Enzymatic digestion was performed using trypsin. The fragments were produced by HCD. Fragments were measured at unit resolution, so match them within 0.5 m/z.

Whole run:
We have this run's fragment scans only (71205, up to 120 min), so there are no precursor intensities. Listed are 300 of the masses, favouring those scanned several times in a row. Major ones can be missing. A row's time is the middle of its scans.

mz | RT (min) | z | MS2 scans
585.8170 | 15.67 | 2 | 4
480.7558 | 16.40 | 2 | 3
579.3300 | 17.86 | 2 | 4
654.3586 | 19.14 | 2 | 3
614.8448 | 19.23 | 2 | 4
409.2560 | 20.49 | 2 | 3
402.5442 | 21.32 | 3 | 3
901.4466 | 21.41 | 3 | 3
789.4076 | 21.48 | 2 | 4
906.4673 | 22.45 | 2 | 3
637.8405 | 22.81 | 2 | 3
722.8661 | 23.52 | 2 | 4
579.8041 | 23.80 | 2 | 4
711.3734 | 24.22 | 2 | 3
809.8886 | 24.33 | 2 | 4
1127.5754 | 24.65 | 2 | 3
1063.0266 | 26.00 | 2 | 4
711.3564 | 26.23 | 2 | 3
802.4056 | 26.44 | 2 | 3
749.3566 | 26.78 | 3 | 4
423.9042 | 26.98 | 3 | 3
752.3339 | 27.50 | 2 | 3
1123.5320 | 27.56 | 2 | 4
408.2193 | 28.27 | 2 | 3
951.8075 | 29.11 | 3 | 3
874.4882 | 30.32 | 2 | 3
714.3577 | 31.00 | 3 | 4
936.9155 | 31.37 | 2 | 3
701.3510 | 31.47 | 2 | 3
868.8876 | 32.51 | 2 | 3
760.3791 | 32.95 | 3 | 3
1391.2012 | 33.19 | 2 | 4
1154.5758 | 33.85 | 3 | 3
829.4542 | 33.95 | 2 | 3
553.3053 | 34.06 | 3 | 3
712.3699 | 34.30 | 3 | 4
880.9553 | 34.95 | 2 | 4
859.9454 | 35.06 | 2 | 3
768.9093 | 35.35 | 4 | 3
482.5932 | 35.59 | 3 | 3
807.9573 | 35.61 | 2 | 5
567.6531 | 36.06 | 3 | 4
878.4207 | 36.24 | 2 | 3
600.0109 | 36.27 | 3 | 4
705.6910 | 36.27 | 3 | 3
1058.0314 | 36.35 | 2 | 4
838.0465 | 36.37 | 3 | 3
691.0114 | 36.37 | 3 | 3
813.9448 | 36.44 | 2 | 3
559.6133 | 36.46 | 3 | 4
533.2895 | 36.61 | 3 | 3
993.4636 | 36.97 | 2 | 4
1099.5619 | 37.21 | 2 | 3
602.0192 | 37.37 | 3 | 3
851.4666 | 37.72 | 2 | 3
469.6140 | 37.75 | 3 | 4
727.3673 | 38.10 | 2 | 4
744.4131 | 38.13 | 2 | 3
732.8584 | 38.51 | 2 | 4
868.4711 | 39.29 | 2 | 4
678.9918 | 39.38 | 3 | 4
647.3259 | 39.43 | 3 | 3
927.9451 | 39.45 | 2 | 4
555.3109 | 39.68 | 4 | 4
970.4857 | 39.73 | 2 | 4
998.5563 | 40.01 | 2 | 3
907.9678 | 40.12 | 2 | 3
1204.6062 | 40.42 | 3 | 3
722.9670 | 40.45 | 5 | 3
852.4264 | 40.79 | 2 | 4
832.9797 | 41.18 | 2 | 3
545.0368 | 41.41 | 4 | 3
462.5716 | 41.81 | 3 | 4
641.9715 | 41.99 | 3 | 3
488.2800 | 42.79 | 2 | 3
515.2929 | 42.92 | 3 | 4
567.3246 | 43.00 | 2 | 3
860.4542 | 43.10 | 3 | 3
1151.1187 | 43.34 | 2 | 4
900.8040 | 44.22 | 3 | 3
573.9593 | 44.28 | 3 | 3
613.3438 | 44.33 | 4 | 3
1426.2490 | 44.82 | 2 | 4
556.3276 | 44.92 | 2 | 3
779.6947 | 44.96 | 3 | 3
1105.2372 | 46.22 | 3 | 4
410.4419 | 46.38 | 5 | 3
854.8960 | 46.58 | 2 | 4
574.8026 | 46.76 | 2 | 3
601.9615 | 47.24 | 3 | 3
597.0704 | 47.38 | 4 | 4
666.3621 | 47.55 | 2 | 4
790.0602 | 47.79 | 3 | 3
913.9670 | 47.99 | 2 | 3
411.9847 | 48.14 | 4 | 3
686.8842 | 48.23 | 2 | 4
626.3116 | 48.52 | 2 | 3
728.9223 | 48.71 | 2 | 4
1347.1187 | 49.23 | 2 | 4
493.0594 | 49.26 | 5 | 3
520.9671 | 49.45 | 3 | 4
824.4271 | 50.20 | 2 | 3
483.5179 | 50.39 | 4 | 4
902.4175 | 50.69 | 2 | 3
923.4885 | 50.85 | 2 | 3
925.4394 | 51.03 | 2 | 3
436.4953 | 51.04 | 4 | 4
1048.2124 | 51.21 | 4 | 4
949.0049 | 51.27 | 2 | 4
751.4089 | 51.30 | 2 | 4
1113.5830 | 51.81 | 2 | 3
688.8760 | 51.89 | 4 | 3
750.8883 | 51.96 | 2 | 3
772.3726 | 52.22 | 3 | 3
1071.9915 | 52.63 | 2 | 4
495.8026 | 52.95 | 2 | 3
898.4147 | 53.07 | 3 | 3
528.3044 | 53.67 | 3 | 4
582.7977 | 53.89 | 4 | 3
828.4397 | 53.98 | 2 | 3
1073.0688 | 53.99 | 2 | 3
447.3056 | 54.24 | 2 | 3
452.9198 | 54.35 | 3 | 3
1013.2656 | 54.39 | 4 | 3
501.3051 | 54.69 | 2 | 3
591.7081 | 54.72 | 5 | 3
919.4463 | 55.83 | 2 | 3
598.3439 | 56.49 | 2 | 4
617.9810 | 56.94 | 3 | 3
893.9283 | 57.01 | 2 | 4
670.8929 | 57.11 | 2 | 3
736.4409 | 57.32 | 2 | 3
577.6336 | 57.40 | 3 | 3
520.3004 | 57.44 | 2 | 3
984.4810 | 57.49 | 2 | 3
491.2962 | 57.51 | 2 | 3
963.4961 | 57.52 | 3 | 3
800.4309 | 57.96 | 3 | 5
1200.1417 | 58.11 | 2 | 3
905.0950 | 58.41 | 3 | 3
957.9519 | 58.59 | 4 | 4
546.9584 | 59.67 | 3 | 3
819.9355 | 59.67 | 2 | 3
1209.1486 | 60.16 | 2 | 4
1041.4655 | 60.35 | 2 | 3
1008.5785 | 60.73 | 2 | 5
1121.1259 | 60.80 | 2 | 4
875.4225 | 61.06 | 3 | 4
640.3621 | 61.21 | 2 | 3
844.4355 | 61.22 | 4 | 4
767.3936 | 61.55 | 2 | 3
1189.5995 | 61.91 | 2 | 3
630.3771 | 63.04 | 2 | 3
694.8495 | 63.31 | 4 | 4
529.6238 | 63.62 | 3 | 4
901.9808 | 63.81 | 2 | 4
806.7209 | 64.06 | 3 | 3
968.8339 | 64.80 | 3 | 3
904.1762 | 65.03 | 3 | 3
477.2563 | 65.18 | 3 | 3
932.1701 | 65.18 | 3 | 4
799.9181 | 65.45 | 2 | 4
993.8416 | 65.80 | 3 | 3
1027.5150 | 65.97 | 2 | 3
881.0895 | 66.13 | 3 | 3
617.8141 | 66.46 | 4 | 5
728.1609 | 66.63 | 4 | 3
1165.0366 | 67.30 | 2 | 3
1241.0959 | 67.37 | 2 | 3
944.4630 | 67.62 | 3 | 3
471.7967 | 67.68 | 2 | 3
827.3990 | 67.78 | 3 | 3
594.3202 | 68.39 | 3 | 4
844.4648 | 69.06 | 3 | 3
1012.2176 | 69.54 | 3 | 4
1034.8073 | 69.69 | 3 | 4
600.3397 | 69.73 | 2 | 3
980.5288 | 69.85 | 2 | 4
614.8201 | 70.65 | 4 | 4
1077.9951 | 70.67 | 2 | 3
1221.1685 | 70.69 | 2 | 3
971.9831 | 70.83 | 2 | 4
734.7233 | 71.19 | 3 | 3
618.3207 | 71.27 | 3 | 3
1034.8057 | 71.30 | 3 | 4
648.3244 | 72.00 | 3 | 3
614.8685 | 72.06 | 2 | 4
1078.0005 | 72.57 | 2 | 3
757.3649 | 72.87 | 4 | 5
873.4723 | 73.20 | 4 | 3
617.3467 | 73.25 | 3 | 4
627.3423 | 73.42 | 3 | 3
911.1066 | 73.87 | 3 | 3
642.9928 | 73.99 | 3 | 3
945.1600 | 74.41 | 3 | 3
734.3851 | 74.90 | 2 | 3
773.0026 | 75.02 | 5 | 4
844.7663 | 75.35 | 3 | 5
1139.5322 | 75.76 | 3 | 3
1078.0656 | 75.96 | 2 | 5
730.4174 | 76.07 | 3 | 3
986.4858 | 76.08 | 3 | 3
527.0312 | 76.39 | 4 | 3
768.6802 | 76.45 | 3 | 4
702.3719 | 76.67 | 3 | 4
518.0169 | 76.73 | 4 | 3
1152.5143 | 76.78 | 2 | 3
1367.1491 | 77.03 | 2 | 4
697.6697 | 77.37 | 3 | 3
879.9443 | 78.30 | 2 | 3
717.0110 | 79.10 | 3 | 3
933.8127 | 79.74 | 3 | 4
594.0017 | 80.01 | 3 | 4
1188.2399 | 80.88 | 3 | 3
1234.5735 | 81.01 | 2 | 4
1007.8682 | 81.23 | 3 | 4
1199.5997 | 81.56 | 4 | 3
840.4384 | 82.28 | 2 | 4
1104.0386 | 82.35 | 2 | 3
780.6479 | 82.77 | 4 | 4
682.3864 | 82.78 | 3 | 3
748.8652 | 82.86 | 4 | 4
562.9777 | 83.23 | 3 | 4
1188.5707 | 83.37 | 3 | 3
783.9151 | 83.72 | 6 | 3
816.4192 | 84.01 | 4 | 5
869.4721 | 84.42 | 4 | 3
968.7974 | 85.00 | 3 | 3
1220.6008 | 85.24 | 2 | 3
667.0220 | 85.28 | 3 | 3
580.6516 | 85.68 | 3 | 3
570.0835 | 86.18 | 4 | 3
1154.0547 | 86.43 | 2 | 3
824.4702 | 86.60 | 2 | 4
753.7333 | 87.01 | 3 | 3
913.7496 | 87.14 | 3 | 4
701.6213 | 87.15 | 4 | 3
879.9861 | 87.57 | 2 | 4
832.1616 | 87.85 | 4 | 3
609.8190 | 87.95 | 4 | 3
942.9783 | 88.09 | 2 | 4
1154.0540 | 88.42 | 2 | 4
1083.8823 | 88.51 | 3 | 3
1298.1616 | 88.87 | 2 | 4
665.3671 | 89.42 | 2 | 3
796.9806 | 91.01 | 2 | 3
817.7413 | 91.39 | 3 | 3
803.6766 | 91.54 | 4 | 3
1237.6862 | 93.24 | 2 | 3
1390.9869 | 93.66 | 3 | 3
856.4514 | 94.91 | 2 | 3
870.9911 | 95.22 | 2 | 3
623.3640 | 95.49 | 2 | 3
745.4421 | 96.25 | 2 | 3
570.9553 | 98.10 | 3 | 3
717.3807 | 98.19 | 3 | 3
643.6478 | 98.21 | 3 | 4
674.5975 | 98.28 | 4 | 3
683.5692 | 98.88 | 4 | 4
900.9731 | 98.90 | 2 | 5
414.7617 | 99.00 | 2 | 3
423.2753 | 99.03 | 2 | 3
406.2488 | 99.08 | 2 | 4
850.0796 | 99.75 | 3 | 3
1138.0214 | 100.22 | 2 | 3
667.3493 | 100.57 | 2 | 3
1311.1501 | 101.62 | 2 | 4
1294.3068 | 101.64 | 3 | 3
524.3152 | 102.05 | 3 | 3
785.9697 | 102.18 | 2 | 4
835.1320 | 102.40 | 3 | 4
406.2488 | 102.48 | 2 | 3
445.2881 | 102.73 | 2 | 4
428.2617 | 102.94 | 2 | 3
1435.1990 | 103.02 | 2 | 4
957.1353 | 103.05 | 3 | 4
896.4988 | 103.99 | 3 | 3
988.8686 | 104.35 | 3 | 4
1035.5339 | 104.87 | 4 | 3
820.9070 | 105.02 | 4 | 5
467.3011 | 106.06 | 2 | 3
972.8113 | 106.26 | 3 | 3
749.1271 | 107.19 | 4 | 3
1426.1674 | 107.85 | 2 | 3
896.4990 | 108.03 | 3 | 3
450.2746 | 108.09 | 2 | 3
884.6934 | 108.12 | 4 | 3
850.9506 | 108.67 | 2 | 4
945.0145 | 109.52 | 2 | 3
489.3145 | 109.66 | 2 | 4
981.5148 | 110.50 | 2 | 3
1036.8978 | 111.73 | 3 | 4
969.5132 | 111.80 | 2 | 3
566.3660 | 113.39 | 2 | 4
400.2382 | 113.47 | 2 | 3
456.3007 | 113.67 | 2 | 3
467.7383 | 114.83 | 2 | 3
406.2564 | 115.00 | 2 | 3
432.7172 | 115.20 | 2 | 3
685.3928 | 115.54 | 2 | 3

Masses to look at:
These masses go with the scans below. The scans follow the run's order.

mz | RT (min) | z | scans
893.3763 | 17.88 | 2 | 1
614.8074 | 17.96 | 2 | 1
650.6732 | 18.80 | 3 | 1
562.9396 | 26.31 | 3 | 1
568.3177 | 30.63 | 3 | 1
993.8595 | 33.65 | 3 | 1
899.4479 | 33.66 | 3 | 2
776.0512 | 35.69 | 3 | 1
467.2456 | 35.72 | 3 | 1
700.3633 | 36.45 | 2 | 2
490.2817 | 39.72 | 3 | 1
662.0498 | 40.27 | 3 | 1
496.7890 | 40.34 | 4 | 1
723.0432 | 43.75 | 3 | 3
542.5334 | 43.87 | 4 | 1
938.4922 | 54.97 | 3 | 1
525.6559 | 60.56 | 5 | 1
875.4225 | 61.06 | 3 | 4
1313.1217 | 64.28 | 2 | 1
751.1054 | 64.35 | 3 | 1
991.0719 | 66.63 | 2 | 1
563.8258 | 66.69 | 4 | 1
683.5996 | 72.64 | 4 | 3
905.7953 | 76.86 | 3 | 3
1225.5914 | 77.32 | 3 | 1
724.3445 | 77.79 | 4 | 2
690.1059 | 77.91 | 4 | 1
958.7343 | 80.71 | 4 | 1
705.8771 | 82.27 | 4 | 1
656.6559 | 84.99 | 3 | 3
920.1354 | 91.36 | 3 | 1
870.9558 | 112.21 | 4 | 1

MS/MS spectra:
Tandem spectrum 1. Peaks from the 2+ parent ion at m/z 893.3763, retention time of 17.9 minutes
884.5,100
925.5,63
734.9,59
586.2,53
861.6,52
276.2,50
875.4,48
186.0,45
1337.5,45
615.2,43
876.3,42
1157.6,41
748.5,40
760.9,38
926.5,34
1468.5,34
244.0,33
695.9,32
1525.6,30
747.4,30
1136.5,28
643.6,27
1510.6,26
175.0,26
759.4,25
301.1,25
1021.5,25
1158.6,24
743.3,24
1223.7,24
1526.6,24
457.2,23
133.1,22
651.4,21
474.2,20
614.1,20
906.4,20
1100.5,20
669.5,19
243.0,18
Interpreted peaks: 133.1 = y1, 243.0 = y2-H2O, 244.0 = y2-NH3, 301.1 = y3-NH3, 457.2 = b5, 615.2 = b7, 669.5 = b13 2+, 734.9 = b14 2+, 743.3 = b8, 884.5 = p-H2O 2+, 906.4 = b9, 1021.5 = b10, 1136.5 = b11, 1337.5 = b13, 1468.5 = b14, 1510.6 = y15-H2O, 1525.6 = b15, 1526.6 = b15 isotope
Shortlist:
- TRGAAGTQYDDSNMGQN, 0.99

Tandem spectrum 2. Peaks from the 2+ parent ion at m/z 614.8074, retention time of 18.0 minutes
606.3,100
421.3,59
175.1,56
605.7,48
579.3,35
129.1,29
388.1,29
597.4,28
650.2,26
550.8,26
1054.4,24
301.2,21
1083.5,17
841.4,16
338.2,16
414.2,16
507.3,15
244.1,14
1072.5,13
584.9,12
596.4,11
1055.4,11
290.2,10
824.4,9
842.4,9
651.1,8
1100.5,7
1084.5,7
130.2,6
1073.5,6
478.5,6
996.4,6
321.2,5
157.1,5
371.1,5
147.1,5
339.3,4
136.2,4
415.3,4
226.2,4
Interpreted peaks: 157.1 = y1-H2O, 175.1 = y1, 371.1 = b4-NH3, 388.1 = b4, 421.3 = y6 2+, 507.3 = y8 2+, 550.8 = y9 2+, 579.3 = y4, 605.7 = p-H2O 2+, 650.2 = b6, 651.1 = b6 isotope, 824.4 = y6-NH3, 841.4 = y6, 842.4 = y6 isotope, 996.4 = y8-NH3, 1054.4 = b9, 1055.4 = b9 isotope, 1083.5 = y9-NH3, 1084.5 = y9-NH3 isotope, 1100.5 = y9
Shortlist:
- KSGDFDTFRR, 0.99

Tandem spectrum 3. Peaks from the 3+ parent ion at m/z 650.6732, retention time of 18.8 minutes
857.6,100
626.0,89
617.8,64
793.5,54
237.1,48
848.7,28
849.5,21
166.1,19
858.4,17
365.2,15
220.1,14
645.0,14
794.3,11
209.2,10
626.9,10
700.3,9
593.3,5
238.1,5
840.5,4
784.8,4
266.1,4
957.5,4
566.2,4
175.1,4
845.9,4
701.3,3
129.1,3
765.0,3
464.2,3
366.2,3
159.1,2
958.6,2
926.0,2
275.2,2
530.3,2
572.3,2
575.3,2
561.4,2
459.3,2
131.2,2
Interpreted peaks: 175.1 = y1, 209.2 = a2, 220.1 = b2-NH3, 237.1 = b2, 365.2 = b3, 366.2 = b3 isotope, 459.3 = y4, 530.3 = y5, 617.8 = y17 3+, 626.0 = y12 2+, 645.0 = p-H2O 3+, 700.3 = b6, 701.3 = b6 isotope, 765.0 = y14 2+, 793.5 = y15 2+, 848.7 = y16-H2O 2+, 857.6 = y16 2+, 926.0 = y17 2+, 957.5 = y10, 958.6 = y10 isotope
Shortlist:
- VHQGYDHRGVALSAGVQR, 0.99

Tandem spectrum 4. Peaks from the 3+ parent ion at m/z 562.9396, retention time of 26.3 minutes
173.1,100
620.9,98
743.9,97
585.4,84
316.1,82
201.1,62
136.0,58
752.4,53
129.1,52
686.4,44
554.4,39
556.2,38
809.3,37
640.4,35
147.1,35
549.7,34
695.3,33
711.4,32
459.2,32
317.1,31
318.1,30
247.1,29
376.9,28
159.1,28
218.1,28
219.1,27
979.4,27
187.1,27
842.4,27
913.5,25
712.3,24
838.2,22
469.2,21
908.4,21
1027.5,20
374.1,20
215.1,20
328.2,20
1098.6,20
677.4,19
Interpreted peaks: 129.1 = y1-H2O, 147.1 = y1, 173.1 = a2, 201.1 = b2, 316.1 = b3, 549.7 = y10 2+, 585.4 = y11 2+, 620.9 = y12 2+, 640.4 = y5, 677.4 = y13-H2O 2+, 686.4 = y13 2+, 711.4 = y6, 743.9 = y14 2+, 842.4 = y7, 913.5 = y8, 1027.5 = y9, 1098.6 = y10
Shortlist:
- AEDMAAANAMASHLRK, 0.99

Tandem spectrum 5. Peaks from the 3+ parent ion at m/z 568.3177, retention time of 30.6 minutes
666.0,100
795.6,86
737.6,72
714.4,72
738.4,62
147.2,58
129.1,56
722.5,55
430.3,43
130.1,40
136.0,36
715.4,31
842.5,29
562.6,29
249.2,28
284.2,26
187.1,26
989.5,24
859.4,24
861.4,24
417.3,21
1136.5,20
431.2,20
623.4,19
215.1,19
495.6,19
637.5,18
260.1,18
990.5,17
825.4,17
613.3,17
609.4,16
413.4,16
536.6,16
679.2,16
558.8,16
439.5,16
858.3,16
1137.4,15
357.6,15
Interpreted peaks: 129.1 = y1-H2O, 147.2 = y1, 187.1 = a2 or y3 2+, 215.1 = b2, 260.1 = y2, 284.2 = y5 2+, 357.6 = b6 2+ or y6 2+, 430.3 = y4, 495.6 = y8 2+ or b8 2+, 562.6 = p-H2O 3+, 613.3 = b5, 637.5 = b10 2+, 666.0 = b11 2+, 714.4 = y6 or b6, 722.5 = b12 2+, 795.6 = y13 2+, 825.4 = y7-NH3, 842.5 = y7, 861.4 = b7, 989.5 = y8 or b8, 1136.5 = b9, 1137.4 = b9 isotope
Shortlist:
- LTNRQTFQFHGILK, 0.99

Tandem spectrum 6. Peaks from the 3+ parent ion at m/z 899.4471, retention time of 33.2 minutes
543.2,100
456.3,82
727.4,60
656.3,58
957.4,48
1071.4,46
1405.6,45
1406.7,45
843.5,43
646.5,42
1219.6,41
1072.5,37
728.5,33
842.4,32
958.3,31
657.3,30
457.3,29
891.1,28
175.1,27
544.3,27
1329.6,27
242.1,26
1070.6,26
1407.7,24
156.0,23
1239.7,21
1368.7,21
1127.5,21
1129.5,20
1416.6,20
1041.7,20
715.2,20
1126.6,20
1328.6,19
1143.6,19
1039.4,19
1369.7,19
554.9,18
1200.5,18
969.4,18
Interpreted peaks: 175.1 = y1, 242.1 = b3-H2O, 456.3 = y4, 457.3 = y4 isotope, 543.2 = y5, 544.3 = y5 isotope, 554.9 = b11-H2O 2+, 656.3 = y6, 657.3 = y6 isotope, 727.4 = y7, 728.5 = y7 isotope, 842.4 = y8, 957.4 = y9, 958.3 = y9 isotope, 1039.4 = b10, 1071.4 = y10, 1072.5 = y10 isotope, 1239.7 = b12, 1328.6 = y12, 1368.7 = b13, 1369.7 = b13 isotope
Shortlist:
- ASTPAQRQQASLEEQNN(deam)DALSPAIR, 0.65
- ASTPAQRQQASLEEQN(deam)NDALSPAIR, 0.10
- ASTPAQRQQASLEEQ(deam)NNDALSPAIR, 0.10

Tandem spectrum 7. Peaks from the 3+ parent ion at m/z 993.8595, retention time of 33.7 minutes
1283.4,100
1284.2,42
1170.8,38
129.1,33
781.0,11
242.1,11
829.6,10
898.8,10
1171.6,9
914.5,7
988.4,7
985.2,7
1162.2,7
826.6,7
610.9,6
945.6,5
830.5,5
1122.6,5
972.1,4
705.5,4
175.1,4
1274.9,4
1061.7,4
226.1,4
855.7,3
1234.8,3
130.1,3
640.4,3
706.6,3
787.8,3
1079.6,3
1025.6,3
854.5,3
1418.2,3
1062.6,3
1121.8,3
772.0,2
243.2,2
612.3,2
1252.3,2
Interpreted peaks: 175.1 = y1, 242.1 = y4-H2O 2+, 610.9 = y11 2+, 640.4 = b5, 781.0 = y21 3+, 787.8 = y14 2+, 898.8 = y24 3+, 1170.8 = y21 2+, 1234.8 = y22 2+, 1283.4 = y23 2+
Shortlist:
- (ac)-MLKPQPPQQTSQPQQPPPTQQAVARR, 0.90

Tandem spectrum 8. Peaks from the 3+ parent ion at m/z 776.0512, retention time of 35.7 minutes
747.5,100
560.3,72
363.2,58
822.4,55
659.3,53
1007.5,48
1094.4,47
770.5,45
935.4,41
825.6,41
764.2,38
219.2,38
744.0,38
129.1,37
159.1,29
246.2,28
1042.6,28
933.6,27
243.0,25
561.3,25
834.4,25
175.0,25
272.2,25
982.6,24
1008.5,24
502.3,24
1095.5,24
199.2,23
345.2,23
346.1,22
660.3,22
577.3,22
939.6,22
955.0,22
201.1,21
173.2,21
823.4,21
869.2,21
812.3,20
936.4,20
Interpreted peaks: 175.0 = y1, 243.0 = b2, 577.3 = y5, 812.3 = y14 2+, 834.4 = y7, 869.2 = y15 2+, 933.6 = y16 2+, 935.4 = y8, 936.4 = y8 isotope, 1007.5 = y17 2+, 1042.6 = y18 2+
Shortlist:
- NQAFKNGEFIEITEKDTEGR, 0.90

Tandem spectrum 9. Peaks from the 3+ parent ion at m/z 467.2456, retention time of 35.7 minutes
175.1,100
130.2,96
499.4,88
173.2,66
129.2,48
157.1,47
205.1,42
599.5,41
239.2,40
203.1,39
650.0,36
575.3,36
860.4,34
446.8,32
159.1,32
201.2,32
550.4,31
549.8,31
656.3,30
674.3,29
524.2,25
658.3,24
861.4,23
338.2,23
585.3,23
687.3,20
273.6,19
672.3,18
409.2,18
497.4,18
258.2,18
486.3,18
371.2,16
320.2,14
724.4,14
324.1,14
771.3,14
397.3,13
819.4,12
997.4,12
Interpreted peaks: 159.1 = immonium W, 175.1 = a2, 203.1 = b2, 205.1 = y2, 338.2 = y6 2+, 499.4 = y8 2+, 549.8 = y9 2+, 575.3 = y5, 599.5 = y10 2+, 650.0 = y11 2+, 656.3 = b11 2+ or y6-H2O, 674.3 = y6, 860.4 = y7, 861.4 = y7 isotope, 997.4 = y8
Shortlist:
- TTVTHWVKELDA, 0.99

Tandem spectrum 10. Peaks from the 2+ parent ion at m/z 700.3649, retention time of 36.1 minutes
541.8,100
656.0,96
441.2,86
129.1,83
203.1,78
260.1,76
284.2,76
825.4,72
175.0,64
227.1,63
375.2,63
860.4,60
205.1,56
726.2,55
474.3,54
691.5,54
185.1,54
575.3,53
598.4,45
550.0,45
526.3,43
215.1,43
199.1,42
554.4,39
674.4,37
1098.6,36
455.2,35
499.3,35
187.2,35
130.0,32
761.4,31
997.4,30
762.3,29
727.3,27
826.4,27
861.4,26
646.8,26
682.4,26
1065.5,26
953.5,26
Same neutral mass as scan 9, at another charge and at about the same time. The peaks in common include that scan's b2, y2, y5, y6, y7, y8, y8 2+ and y9 2+.
Interpreted peaks: 175.0 = a2, 185.1 = b2-H2O, 203.1 = b2, 205.1 = y2, 284.2 = b3-H2O, 375.2 = a4, 499.3 = y8 2+, 541.8 = b9 2+, 550.0 = y9 2+, 575.3 = y5, 646.8 = b11-H2O 2+, 656.0 = b11 2+, 674.4 = y6, 691.5 = p-H2O 2+, 726.2 = b6, 727.3 = b6 isotope, 825.4 = b7, 826.4 = b7 isotope, 860.4 = y7, 861.4 = y7 isotope, 953.5 = b8, 997.4 = y8, 1065.5 = b9-NH3, 1098.6 = y9
Shortlist:
- TTVTHWVKELDA, 0.99

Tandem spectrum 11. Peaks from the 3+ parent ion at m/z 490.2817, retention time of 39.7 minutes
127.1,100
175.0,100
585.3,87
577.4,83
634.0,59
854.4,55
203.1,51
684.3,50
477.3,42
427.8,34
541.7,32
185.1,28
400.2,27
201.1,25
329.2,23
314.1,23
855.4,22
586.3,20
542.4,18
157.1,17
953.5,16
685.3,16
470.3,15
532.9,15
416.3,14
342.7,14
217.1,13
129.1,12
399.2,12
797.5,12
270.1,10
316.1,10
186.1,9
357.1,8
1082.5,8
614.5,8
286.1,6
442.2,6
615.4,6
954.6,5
Interpreted peaks: 157.1 = y1-H2O, 175.0 = y1, 201.1 = y4 2+, 203.1 = b2, 316.1 = b3, 329.2 = y3, 342.7 = y7 2+, 399.2 = y8 2+, 400.2 = y4, 427.8 = y9 2+, 477.3 = y10 2+, 532.9 = y11-H2O 2+, 541.7 = y11 2+, 577.4 = y12 2+, 585.3 = y6, 586.3 = y6 isotope, 634.0 = y13 2+, 684.3 = y7, 685.3 = y7 isotope, 797.5 = y8, 854.4 = y9, 855.4 = y9 isotope, 953.5 = y10, 954.6 = y10 isotope, 1082.5 = y11
Shortlist:
- AMLAEVGLVGKAPGR, 0.99

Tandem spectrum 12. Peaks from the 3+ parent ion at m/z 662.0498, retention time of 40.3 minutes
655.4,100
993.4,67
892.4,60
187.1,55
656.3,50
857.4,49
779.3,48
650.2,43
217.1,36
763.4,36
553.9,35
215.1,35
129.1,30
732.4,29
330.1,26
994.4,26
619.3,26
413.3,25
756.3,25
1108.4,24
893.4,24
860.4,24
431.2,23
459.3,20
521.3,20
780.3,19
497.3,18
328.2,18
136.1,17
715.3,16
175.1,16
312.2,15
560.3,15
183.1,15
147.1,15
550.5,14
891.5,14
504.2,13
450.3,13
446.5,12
Interpreted peaks: 136.1 = immonium Y, 147.1 = b2 2+, 175.1 = y1, 328.2 = y7 2+ or y3-NH3, 431.2 = b3-H2O or b7 2+, 459.3 = y5, 553.9 = y12-H2O 2+, 619.3 = b5, 655.4 = y7, 656.3 = y7 isotope, 715.3 = b6-NH3, 732.4 = b6, 756.3 = y8, 763.4 = b14 2+, 857.4 = y9, 860.4 = b7
Shortlist:
- EYRVAIKGPLTTPVGGGIR, 0.90

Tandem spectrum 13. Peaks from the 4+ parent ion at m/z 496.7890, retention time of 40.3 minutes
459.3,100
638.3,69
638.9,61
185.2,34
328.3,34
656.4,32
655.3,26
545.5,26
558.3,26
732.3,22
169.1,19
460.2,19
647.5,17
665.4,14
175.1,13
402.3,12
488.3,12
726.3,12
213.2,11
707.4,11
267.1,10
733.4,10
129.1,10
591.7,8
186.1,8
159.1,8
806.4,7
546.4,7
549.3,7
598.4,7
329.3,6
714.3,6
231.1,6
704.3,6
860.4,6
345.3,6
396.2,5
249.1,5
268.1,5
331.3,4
Same neutral mass as scan 12, at another charge and at about the same time. Shared peaks include scan 12's b6, b7, y1, y5 and y7.
Interpreted peaks: 175.1 = y1, 328.3 = y7 2+, 345.3 = y3, 402.3 = y4, 459.3 = y5, 460.2 = y5 isotope, 558.3 = y6, 638.3 = y7-NH3, 655.3 = y7, 656.4 = b12-H2O 2+, 665.4 = b12 2+, 732.3 = b6, 733.4 = b6 isotope, 860.4 = b7
Shortlist:
- EYRVAIKGPLTTPVGGGIR, 0.90

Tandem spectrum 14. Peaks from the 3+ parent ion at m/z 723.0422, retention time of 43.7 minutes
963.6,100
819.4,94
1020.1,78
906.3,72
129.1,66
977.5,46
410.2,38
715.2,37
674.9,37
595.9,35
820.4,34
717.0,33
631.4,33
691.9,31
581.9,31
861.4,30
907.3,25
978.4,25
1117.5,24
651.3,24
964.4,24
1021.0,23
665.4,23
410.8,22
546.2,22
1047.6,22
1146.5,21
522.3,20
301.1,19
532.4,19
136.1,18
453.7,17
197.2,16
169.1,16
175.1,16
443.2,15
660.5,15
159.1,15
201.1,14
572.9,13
Interpreted peaks: 175.1 = y1, 410.2 = y7 2+, 453.7 = y8 2+, 522.3 = y4, 546.2 = b9 2+, 595.9 = b10 2+, 631.4 = b11 2+, 651.3 = y5, 665.4 = b18 3+, 674.9 = b12 2+, 717.0 = p-H2O 3+, 819.4 = y7, 820.4 = y7 isotope, 906.3 = y8 or y16 2+, 963.6 = y17 2+, 977.5 = y9, 978.4 = y9 isotope, 1020.1 = y18 2+
Shortlist:
- KIDSQRDFTVASPAEFVTR, 0.99

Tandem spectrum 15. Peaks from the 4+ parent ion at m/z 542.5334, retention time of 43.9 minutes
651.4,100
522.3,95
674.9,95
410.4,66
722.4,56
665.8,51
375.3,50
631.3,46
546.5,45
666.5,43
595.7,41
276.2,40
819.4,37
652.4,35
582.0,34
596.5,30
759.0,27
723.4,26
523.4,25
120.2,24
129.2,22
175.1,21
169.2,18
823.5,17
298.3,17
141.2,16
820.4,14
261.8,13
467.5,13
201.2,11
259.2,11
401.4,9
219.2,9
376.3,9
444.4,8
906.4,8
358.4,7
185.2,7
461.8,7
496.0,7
The same neutral mass as scan 14, at another charge and at about the same time. Shared peaks include scan 14's b10 2+, b11 2+, b12 2+, y1, y4, y5, y7 and y7 2+.
Interpreted peaks: 120.2 = immonium F, 175.1 = y1, 259.2 = y2-NH3, 261.8 = y4 2+, 276.2 = y2, 375.3 = y3, 376.3 = y3 isotope, 410.4 = y7 2+, 496.0 = b8 2+, 522.3 = y4, 523.4 = y4 isotope, 546.5 = b9 2+, 595.7 = b10 2+, 631.3 = b11 2+, 651.4 = y5, 652.4 = y5 isotope, 674.9 = b12 2+, 722.4 = y6, 759.0 = b14 2+, 819.4 = y7, 820.4 = y7 isotope, 823.5 = b15 2+
Shortlist:
- KIDSQRDFTVASPAEFVTR, 0.99

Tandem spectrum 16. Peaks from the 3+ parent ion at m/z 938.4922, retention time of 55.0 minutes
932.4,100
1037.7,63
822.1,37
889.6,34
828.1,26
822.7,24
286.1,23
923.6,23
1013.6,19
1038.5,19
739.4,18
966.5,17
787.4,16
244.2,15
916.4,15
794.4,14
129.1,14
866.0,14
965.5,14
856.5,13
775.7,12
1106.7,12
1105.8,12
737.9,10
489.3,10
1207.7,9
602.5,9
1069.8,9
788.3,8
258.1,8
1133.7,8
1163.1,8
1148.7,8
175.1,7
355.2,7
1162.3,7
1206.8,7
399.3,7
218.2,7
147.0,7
Interpreted peaks: 129.1 = a1 or y1-H2O, 147.0 = y1, 218.2 = y2, 258.1 = b2, 489.3 = y5, 602.5 = y6, 739.4 = y7, 787.4 = b7, 788.3 = b7 isotope, 828.1 = b23 3+, 889.6 = b25 3+, 923.6 = b17 2+, 932.4 = p-H2O 3+, 1013.6 = y19 2+, 1037.7 = b19 2+, 1105.8 = y21-H2O 2+ or b20 2+, 1162.3 = y22-H2O 2+
Shortlist:
- RTLTISDNGVGMTRDEVIDHLGTIAK via the M+1 peak, 0.40

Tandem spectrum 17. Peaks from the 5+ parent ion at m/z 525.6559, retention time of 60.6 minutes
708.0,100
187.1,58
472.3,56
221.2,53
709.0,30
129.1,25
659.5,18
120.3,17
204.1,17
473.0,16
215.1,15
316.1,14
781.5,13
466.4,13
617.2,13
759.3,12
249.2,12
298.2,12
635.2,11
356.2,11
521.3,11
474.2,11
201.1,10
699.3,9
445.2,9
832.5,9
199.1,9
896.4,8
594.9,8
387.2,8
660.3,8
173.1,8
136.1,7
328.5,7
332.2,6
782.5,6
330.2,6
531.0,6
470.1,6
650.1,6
Interpreted peaks: 120.3 = immonium F, 129.1 = b2 or y1-H2O, 136.1 = immonium Y, 187.1 = y2-NH3, 204.1 = y2, 332.2 = y3, 387.2 = b4, 445.2 = y4, 472.3 = y12 3+, 594.9 = y10 2+, 617.2 = b6-H2O, 635.2 = b6, 650.1 = y11-H2O 2+, 659.5 = y11 2+, 708.0 = y12 2+, 759.3 = y7, 781.5 = y13 2+, 896.4 = y8
Shortlist:
- AGEEFTIDVTFPEEYHAENLKGK, 0.99

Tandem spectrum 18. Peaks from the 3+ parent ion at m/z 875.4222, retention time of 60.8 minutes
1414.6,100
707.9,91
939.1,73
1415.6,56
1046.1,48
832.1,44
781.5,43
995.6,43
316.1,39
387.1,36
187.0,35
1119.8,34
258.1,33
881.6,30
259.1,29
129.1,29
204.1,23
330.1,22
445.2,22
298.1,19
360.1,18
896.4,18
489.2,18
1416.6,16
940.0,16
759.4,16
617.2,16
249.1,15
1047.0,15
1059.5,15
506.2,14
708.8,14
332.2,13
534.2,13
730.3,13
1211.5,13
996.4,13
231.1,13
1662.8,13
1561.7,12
Same neutral mass as scan 17, in a different charge state and at about the same time. Recurring here: that scan's b4, y2, y3, y4, y7, y8, y12 2+ and y13 2+.
Interpreted peaks: 129.1 = b2 or y1-H2O, 187.0 = y2-NH3, 204.1 = y2, 258.1 = b3, 332.2 = y3, 387.1 = b4, 445.2 = y4, 506.2 = a5, 534.2 = b5, 617.2 = b6-H2O, 707.9 = y12 2+, 730.3 = b7-H2O, 759.4 = y7, 781.5 = y13 2+, 832.1 = y14 2+, 881.6 = y15 2+, 896.4 = y8, 939.1 = y16 2+, 995.6 = y17 2+, 1046.1 = y18 2+, 1059.5 = y9, 1119.8 = y19 2+, 1211.5 = b21 2+, 1414.6 = y12, 1415.6 = y12 isotope, 1561.7 = y13, 1662.8 = y14
Shortlist:
- AGEEFTIDVTFPEEYHAENLKGK, 0.99

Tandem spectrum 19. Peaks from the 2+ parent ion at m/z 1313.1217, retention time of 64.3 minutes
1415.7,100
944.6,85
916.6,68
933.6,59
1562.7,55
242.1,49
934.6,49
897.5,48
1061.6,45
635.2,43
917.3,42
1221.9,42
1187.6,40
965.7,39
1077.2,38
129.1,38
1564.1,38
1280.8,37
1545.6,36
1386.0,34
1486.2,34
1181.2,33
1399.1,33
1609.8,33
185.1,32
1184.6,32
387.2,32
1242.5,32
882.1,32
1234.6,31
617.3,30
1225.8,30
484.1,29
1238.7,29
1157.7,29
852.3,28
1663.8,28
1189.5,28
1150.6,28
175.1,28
Interpreted peaks: 129.1 = b2, 387.2 = b4, 617.3 = b6-H2O, 635.2 = b6, 882.1 = y15 2+, 897.5 = y8, 933.6 = b16 2+, 1184.6 = y20 2+, 1189.5 = y10, 1415.7 = y12, 1562.7 = y13, 1663.8 = y14
Shortlist:
- AGEEFTIDVTFPEEYHAEN(deam)LKGK, 0.70

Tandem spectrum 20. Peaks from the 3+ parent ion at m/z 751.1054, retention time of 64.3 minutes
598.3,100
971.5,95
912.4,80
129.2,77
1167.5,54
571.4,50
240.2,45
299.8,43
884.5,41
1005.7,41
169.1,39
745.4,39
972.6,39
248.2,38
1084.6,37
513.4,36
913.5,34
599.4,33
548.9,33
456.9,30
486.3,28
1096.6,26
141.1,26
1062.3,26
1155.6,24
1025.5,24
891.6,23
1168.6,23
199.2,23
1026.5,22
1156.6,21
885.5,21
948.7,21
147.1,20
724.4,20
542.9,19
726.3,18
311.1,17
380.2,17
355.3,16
Interpreted peaks: 129.2 = y1-H2O, 147.1 = y1, 248.2 = y2, 355.3 = b3, 456.9 = b9 2+, 486.3 = y9 2+, 513.4 = b10 2+, 542.9 = y10 2+, 548.9 = b11 2+, 571.4 = y5, 726.3 = b7, 745.4 = p-H2O 3+, 884.5 = y8, 885.5 = y8 isotope, 891.6 = y18 2+, 912.4 = b9, 913.5 = b9 isotope, 971.5 = y9, 972.6 = y9 isotope, 1005.7 = y20 2+, 1025.5 = b10, 1062.3 = y21 2+, 1084.6 = y10, 1096.6 = b11, 1155.6 = y11, 1156.6 = y11 isotope, 1167.5 = b12, 1168.6 = b12 isotope
Shortlist:
- KLLDNAAADLAAISGQKPLITK, 0.99

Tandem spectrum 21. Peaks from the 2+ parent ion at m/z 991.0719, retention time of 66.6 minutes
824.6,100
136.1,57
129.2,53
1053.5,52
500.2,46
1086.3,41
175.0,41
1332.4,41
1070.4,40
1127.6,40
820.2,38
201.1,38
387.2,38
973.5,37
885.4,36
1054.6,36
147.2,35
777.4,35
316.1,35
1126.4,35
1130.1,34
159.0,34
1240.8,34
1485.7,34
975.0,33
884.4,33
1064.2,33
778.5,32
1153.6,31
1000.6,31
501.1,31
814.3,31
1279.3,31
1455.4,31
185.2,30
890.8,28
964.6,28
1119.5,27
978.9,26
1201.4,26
Interpreted peaks: 129.2 = y1-H2O, 147.2 = y1, 175.0 = a2, 185.2 = b2-H2O, 316.1 = b3, 387.2 = b4, 500.2 = b5, 885.4 = y8, 964.6 = b9-H2O, 1127.6 = y10, 1240.8 = y11
Shortlist:
- SDIALIQIQNPKN(deam)LTAIK, 0.45
- SDIALIQIQN(deam)PKNLTAIK, 0.15
- SDIALIQIQ(deam)NPKNLTAIK, 0.10

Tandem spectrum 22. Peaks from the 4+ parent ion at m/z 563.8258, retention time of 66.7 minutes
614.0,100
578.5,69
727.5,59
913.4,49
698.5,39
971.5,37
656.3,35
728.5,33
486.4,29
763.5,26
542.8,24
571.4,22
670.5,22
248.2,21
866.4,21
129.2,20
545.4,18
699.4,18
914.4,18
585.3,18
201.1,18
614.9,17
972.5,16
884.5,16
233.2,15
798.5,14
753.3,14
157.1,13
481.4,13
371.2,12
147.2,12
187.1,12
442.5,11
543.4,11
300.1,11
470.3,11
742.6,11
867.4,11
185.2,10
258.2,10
Against scan 20, this peptide measures about 0.98 Da heavier. Shared peaks include scan 20's y1, y2, y5, y8, y9, y9 2+ and y10 2+.
Interpreted peaks: 147.2 = y1, 248.2 = y2, 470.3 = b4, 486.4 = y9 2+, 542.8 = y10 2+, 571.4 = y5, 578.5 = y11 2+, 585.3 = b5, 614.0 = y12 2+, 656.3 = b6, 670.5 = y13 2+, 699.4 = y6, 727.5 = y14 2+ or b7, 763.5 = y15 2+, 798.5 = b8, 884.5 = y8, 913.4 = b9, 914.4 = b9 isotope, 971.5 = y9, 972.5 = y9 isotope
Shortlist:
- KLLDN(deam)AAADLAAISGQKPLITK, 0.98

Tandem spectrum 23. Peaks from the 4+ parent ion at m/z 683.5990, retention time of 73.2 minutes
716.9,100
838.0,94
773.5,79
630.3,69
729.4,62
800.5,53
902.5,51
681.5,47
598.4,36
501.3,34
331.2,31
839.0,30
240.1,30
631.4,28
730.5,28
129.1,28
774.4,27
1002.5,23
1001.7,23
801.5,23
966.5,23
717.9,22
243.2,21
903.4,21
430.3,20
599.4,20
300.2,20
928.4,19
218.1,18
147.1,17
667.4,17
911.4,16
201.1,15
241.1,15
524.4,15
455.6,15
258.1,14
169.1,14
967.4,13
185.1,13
Interpreted peaks: 129.1 = y1-H2O, 147.1 = y1, 201.1 = y2-NH3, 218.1 = y2, 243.2 = b2 or b4 2+, 331.2 = y3, 430.3 = y4, 501.3 = y5, 630.3 = y6, 631.4 = y6 isotope, 681.5 = b11 2+, 716.9 = b12 2+, 729.4 = y7, 730.5 = y7 isotope, 773.5 = b13 2+, 800.5 = y8, 801.5 = y8 isotope, 838.0 = b14 2+, 902.5 = b15 2+, 911.4 = y9-NH3, 928.4 = y9, 966.5 = b16 2+
Shortlist:
- NKELMDNM(ox)RNVALEEQAVEAVLAK, 0.50
- NKELM(ox)DNMRNVALEEQAVEAVLAK, 0.45

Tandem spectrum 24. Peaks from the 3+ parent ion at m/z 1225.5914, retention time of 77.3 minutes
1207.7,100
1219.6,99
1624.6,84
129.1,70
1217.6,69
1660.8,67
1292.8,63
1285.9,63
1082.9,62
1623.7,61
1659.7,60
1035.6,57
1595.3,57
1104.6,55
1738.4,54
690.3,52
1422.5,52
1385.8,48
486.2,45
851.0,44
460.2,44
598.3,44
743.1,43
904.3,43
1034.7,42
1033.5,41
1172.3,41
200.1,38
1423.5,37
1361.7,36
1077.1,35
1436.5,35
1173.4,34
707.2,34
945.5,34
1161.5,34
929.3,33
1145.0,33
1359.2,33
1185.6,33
Interpreted peaks: 129.1 = b3 2+, 200.1 = b2, 486.2 = b6, 690.3 = y6, 904.3 = y8, 929.3 = b18 2+, 1033.5 = y9, 1034.7 = b20 2+, 1104.6 = y10 or y21 2+, 1172.3 = b23 2+, 1217.6 = y11, 1285.9 = b25 2+, 1292.8 = y24 2+, 1385.8 = b27 2+, 1436.5 = b28 2+
Shortlist:
- AKGGGDETFVQGRYEGFGPN(deam)GSMIIAETLTSNVNR via the M+1 peak, 0.85
- AKGGGDETFVQ(deam)GRYEGFGPNGSMIIAETLTSNVNR via the M+1 peak, 0.05

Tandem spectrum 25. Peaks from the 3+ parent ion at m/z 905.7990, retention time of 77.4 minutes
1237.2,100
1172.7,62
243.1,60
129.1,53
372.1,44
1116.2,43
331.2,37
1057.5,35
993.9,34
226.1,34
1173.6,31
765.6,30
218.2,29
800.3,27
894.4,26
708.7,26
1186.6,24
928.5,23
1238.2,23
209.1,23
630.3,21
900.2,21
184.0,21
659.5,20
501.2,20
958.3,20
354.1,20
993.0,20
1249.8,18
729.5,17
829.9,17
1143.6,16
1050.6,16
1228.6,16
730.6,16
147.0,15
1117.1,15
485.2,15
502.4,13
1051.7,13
Interpreted peaks: 147.0 = y1, 218.2 = y2, 226.1 = b2-NH3, 243.1 = b2, 331.2 = y3, 354.1 = b3-H2O, 372.1 = b3, 485.2 = b4, 501.2 = y5, 630.3 = y6, 708.7 = b12 2+, 729.5 = y7, 765.6 = b13 2+, 800.3 = y8, 829.9 = b14 2+, 894.4 = b15 2+, 928.5 = y9, 958.3 = b8-H2O or b16 2+, 993.0 = y18 2+, 993.9 = b17 2+, 1050.6 = y19 2+, 1057.5 = y10, 1116.2 = y20 2+, 1143.6 = b20 2+, 1172.7 = y21 2+, 1186.6 = y11, 1237.2 = y22 2+, 1249.8 = b22 2+
Shortlist:
- NKELMDNMRNVALEEQAVEAVLAK, 0.99

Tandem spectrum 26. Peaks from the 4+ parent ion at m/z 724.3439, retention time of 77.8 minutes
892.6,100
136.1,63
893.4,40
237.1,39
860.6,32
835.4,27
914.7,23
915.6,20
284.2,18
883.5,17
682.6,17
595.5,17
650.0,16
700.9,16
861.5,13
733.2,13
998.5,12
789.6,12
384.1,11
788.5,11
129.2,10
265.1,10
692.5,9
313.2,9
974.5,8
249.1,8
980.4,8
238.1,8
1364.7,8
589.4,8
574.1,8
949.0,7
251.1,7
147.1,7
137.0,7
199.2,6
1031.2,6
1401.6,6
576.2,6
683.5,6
Interpreted peaks: 129.2 = y1-H2O, 136.1 = immonium Y, 147.1 = y1, 284.2 = y2, 595.5 = y14 3+, 700.9 = y10 2+, 835.4 = b7, 883.5 = y14-H2O 2+, 892.6 = y14 2+, 949.0 = y15 2+, 980.4 = b8-H2O, 998.5 = b8
Shortlist:
- QEYTSLLYIPSQAPWDM(ox)WNRDHK, 0.90

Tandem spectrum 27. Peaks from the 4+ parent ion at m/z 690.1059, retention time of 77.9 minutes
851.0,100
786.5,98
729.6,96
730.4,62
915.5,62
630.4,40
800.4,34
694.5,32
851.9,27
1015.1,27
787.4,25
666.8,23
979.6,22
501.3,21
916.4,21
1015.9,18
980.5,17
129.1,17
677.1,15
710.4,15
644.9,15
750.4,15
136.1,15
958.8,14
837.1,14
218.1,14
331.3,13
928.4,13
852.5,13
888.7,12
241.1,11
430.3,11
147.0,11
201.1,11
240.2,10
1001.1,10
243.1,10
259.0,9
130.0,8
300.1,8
Interpreted peaks: no assignments
Shortlist: no confident match

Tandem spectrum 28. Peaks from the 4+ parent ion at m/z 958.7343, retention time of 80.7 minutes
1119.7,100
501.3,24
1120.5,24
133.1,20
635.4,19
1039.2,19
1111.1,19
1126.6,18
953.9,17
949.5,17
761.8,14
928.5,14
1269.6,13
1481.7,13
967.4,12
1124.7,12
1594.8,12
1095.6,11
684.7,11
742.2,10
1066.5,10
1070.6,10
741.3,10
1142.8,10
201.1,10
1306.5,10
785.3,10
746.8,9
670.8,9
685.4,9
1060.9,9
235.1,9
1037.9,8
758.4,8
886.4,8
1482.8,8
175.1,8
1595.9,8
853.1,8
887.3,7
Interpreted peaks: 175.1 = y1, 201.1 = b2, 501.3 = y5, 635.4 = b11 2+, 741.3 = y7-NH3 or b13 2+, 746.8 = y20 3+, 758.4 = y7, 886.4 = y8, 928.5 = b8, 1119.7 = y20 2+, 1126.6 = a10, 1269.6 = b11, 1481.7 = b13, 1482.8 = b13 isotope, 1594.8 = b14, 1595.9 = b14 isotope
Shortlist:
- AEELAEERILDVLIPPAKN(deam)NWGQTEQQQEPSAAR, 0.25
- AEELAEERILDVLIPPAKNN(deam)WGQTEQQQEPSAAR, 0.25
- AEELAEERILDVLIPPAKNNWGQTEQ(deam)QQEPSAAR, 0.10
- AEELAEERILDVLIPPAKNNWGQ(deam)TEQQQEPSAAR, 0.10

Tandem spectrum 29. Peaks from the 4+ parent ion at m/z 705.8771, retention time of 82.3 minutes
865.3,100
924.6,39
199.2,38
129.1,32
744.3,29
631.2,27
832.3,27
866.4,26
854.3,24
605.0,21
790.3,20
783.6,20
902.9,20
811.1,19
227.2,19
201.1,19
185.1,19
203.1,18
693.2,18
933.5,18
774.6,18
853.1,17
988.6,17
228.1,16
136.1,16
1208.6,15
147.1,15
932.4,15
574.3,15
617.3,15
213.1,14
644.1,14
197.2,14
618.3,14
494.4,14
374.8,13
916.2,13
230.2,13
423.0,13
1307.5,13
Interpreted peaks: 129.1 = y1-H2O, 147.1 = y1, 374.8 = y6 2+, 574.3 = b5, 605.0 = y10 2+, 617.3 = y5, 631.2 = b6, 693.2 = y18 3+, 744.3 = b7, 924.6 = y16 2+, 932.4 = y8, 988.6 = y17 2+, 1208.6 = y10, 1307.5 = y11
Shortlist:
- KAM(ox)VQGITQNNAQIVFEALMSNLRK, 0.99

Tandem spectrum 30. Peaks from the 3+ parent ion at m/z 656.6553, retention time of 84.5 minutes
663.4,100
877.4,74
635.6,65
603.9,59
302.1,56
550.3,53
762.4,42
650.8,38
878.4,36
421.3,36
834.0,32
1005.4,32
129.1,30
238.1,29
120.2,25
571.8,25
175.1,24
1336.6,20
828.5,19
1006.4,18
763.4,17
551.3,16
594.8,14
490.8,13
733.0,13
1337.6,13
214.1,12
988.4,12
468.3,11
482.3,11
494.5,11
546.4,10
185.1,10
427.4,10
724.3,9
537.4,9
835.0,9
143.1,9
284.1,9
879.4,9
Interpreted peaks: 120.2 = immonium F, 175.1 = y1, 421.3 = y3, 482.3 = b8 2+, 494.5 = y8-H2O 2+, 537.4 = b9-H2O 2+, 546.4 = b9 2+, 550.3 = y4, 551.3 = y4 isotope, 594.8 = b10-H2O 2+, 603.9 = b10 2+, 650.8 = p-H2O 3+, 663.4 = y5, 724.3 = y12-NH3 2+ or y12-H2O 2+, 733.0 = y12 2+, 762.4 = y6, 763.4 = y6 isotope, 877.4 = y7, 878.4 = y7 isotope, 988.4 = y8-NH3, 1005.4 = y8, 1006.4 = y8 isotope, 1336.6 = y11, 1337.6 = y11 isotope
Shortlist:
- (fo)-METNKPSFQDVLEFVR, 0.55
- MET(fo)NKPSFQDVLEFVR, 0.20

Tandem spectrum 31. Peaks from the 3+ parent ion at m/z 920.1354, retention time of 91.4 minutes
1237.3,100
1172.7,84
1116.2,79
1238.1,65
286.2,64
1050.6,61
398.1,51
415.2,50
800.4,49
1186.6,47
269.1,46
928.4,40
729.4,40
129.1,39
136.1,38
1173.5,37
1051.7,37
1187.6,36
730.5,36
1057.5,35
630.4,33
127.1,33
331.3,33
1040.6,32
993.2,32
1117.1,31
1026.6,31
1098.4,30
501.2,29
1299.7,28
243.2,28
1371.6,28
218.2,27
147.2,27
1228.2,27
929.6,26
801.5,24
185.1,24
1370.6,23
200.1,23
Compared with scan 25, the neutral mass is about 43.01 Da heavier. The peaks in common include that scan's y9, y10, y11, y18 2+, y19 2+, y20 2+, y21 2+ and y22 2+. Shifted by that mass: scan 25's b2 to 286.2, b3 to 415.2.
Interpreted peaks: 129.1 = y1-H2O, 147.2 = y1, 200.1 = y2-H2O, 218.2 = y2, 269.1 = b2-NH3, 286.2 = b2, 331.3 = y3, 398.1 = b3-NH3, 415.2 = b3, 501.2 = y5 or b8-H2O 2+, 630.4 = y6, 729.4 = y7, 800.4 = y8, 801.5 = y8 isotope, 928.4 = y9, 929.6 = y9 isotope, 993.2 = y18 2+, 1040.6 = y10-NH3, 1050.6 = y19 2+, 1057.5 = y10, 1116.2 = y20 2+, 1172.7 = y21 2+, 1186.6 = y11, 1187.6 = y11 isotope, 1228.2 = y22-H2O 2+, 1237.3 = y22 2+, 1299.7 = y12, 1370.6 = y13 or b11-H2O, 1371.6 = b11-NH3
Shortlist:
- NK(carb)ELMDNMRNVALEEQAVEAVLAK, 0.90

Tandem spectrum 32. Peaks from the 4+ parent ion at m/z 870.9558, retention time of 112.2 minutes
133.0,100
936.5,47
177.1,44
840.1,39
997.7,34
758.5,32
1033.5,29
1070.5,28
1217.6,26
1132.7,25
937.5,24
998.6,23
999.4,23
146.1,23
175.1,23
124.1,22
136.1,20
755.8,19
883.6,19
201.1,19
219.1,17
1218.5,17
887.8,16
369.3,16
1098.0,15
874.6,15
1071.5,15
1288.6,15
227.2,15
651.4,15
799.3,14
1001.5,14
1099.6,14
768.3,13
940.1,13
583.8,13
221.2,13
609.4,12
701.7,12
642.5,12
Interpreted peaks: 136.1 = immonium Y, 175.1 = y1, 221.2 = b4 2+, 369.3 = y3, 609.4 = y11 2+, 651.4 = b11 2+, 758.5 = b13 2+, 799.3 = y7, 840.1 = b14 2+, 874.6 = b15-H2O 2+, 883.6 = b15 2+, 940.1 = b16 2+, 997.7 = b17 2+, 999.4 = y9, 1033.5 = b18 2+, 1070.5 = y10, 1071.5 = y10 isotope, 1132.7 = b20 2+, 1217.6 = y11, 1218.5 = y11 isotope, 1288.6 = y12
Shortlist:
- RAVNRFMLLLSTLYSLDAQAFAEATESLHGR, 0.99

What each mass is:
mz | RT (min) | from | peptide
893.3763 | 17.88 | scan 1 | TRGAAGTQYDDSNMGQN
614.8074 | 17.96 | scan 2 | KSGDFDTFRR
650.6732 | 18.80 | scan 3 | VHQGYDHRGVALSAGVQR
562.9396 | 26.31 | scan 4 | AEDMAAANAMASHLRK
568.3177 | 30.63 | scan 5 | LTNRQTFQFHGILK
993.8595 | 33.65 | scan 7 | (ac)-MLKPQPPQQTSQPQQPPPTQQAVARR
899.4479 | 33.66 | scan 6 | ASTPAQRQQASLEEQNN(deam)DALSPAIR (site uncertain)
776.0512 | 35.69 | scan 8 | NQAFKNGEFIEITEKDTEGR
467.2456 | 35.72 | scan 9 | TTVTHWVKELDA
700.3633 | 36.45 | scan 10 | TTVTHWVKELDA
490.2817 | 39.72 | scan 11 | AMLAEVGLVGKAPGR
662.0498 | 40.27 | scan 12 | EYRVAIKGPLTTPVGGGIR
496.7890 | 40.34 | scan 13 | EYRVAIKGPLTTPVGGGIR
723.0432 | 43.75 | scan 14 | KIDSQRDFTVASPAEFVTR
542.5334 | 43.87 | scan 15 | KIDSQRDFTVASPAEFVTR
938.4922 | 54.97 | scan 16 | RTLTISDNGVGMTRDEVIDHLGTIAK via the M+1 peak (only a guess)
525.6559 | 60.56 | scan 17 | AGEEFTIDVTFPEEYHAENLKGK
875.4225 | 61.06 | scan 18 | AGEEFTIDVTFPEEYHAENLKGK
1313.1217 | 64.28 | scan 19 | AGEEFTIDVTFPEEYHAEN(deam)LKGK (uncertain)
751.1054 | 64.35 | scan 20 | KLLDNAAADLAAISGQKPLITK
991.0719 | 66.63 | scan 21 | SDIALIQIQNPKN(deam)LTAIK (only a guess)
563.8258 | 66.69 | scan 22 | KLLDN(deam)AAADLAAISGQKPLITK
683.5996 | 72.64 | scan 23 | NKELMDNM(ox)RNVALEEQAVEAVLAK (site uncertain)
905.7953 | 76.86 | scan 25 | NKELMDNMRNVALEEQAVEAVLAK
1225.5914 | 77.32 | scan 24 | AKGGGDETFVQGRYEGFGPN(deam)GSMIIAETLTSNVNR via the M+1 peak
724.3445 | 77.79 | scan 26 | QEYTSLLYIPSQAPWDM(ox)WNRDHK
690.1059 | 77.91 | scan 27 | unlabelled
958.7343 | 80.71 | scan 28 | AEELAEERILDVLIPPAKN(deam)NWGQTEQQQEPSAAR (only a guess)
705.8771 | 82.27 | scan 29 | KAM(ox)VQGITQNNAQIVFEALMSNLRK
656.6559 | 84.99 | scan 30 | (fo)-METNKPSFQDVLEFVR (uncertain)
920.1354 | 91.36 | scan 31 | NK(carb)ELMDNMRNVALEEQAVEAVLAK
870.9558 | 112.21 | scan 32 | RAVNRFMLLLSTLYSLDAQAFAEATESLHGR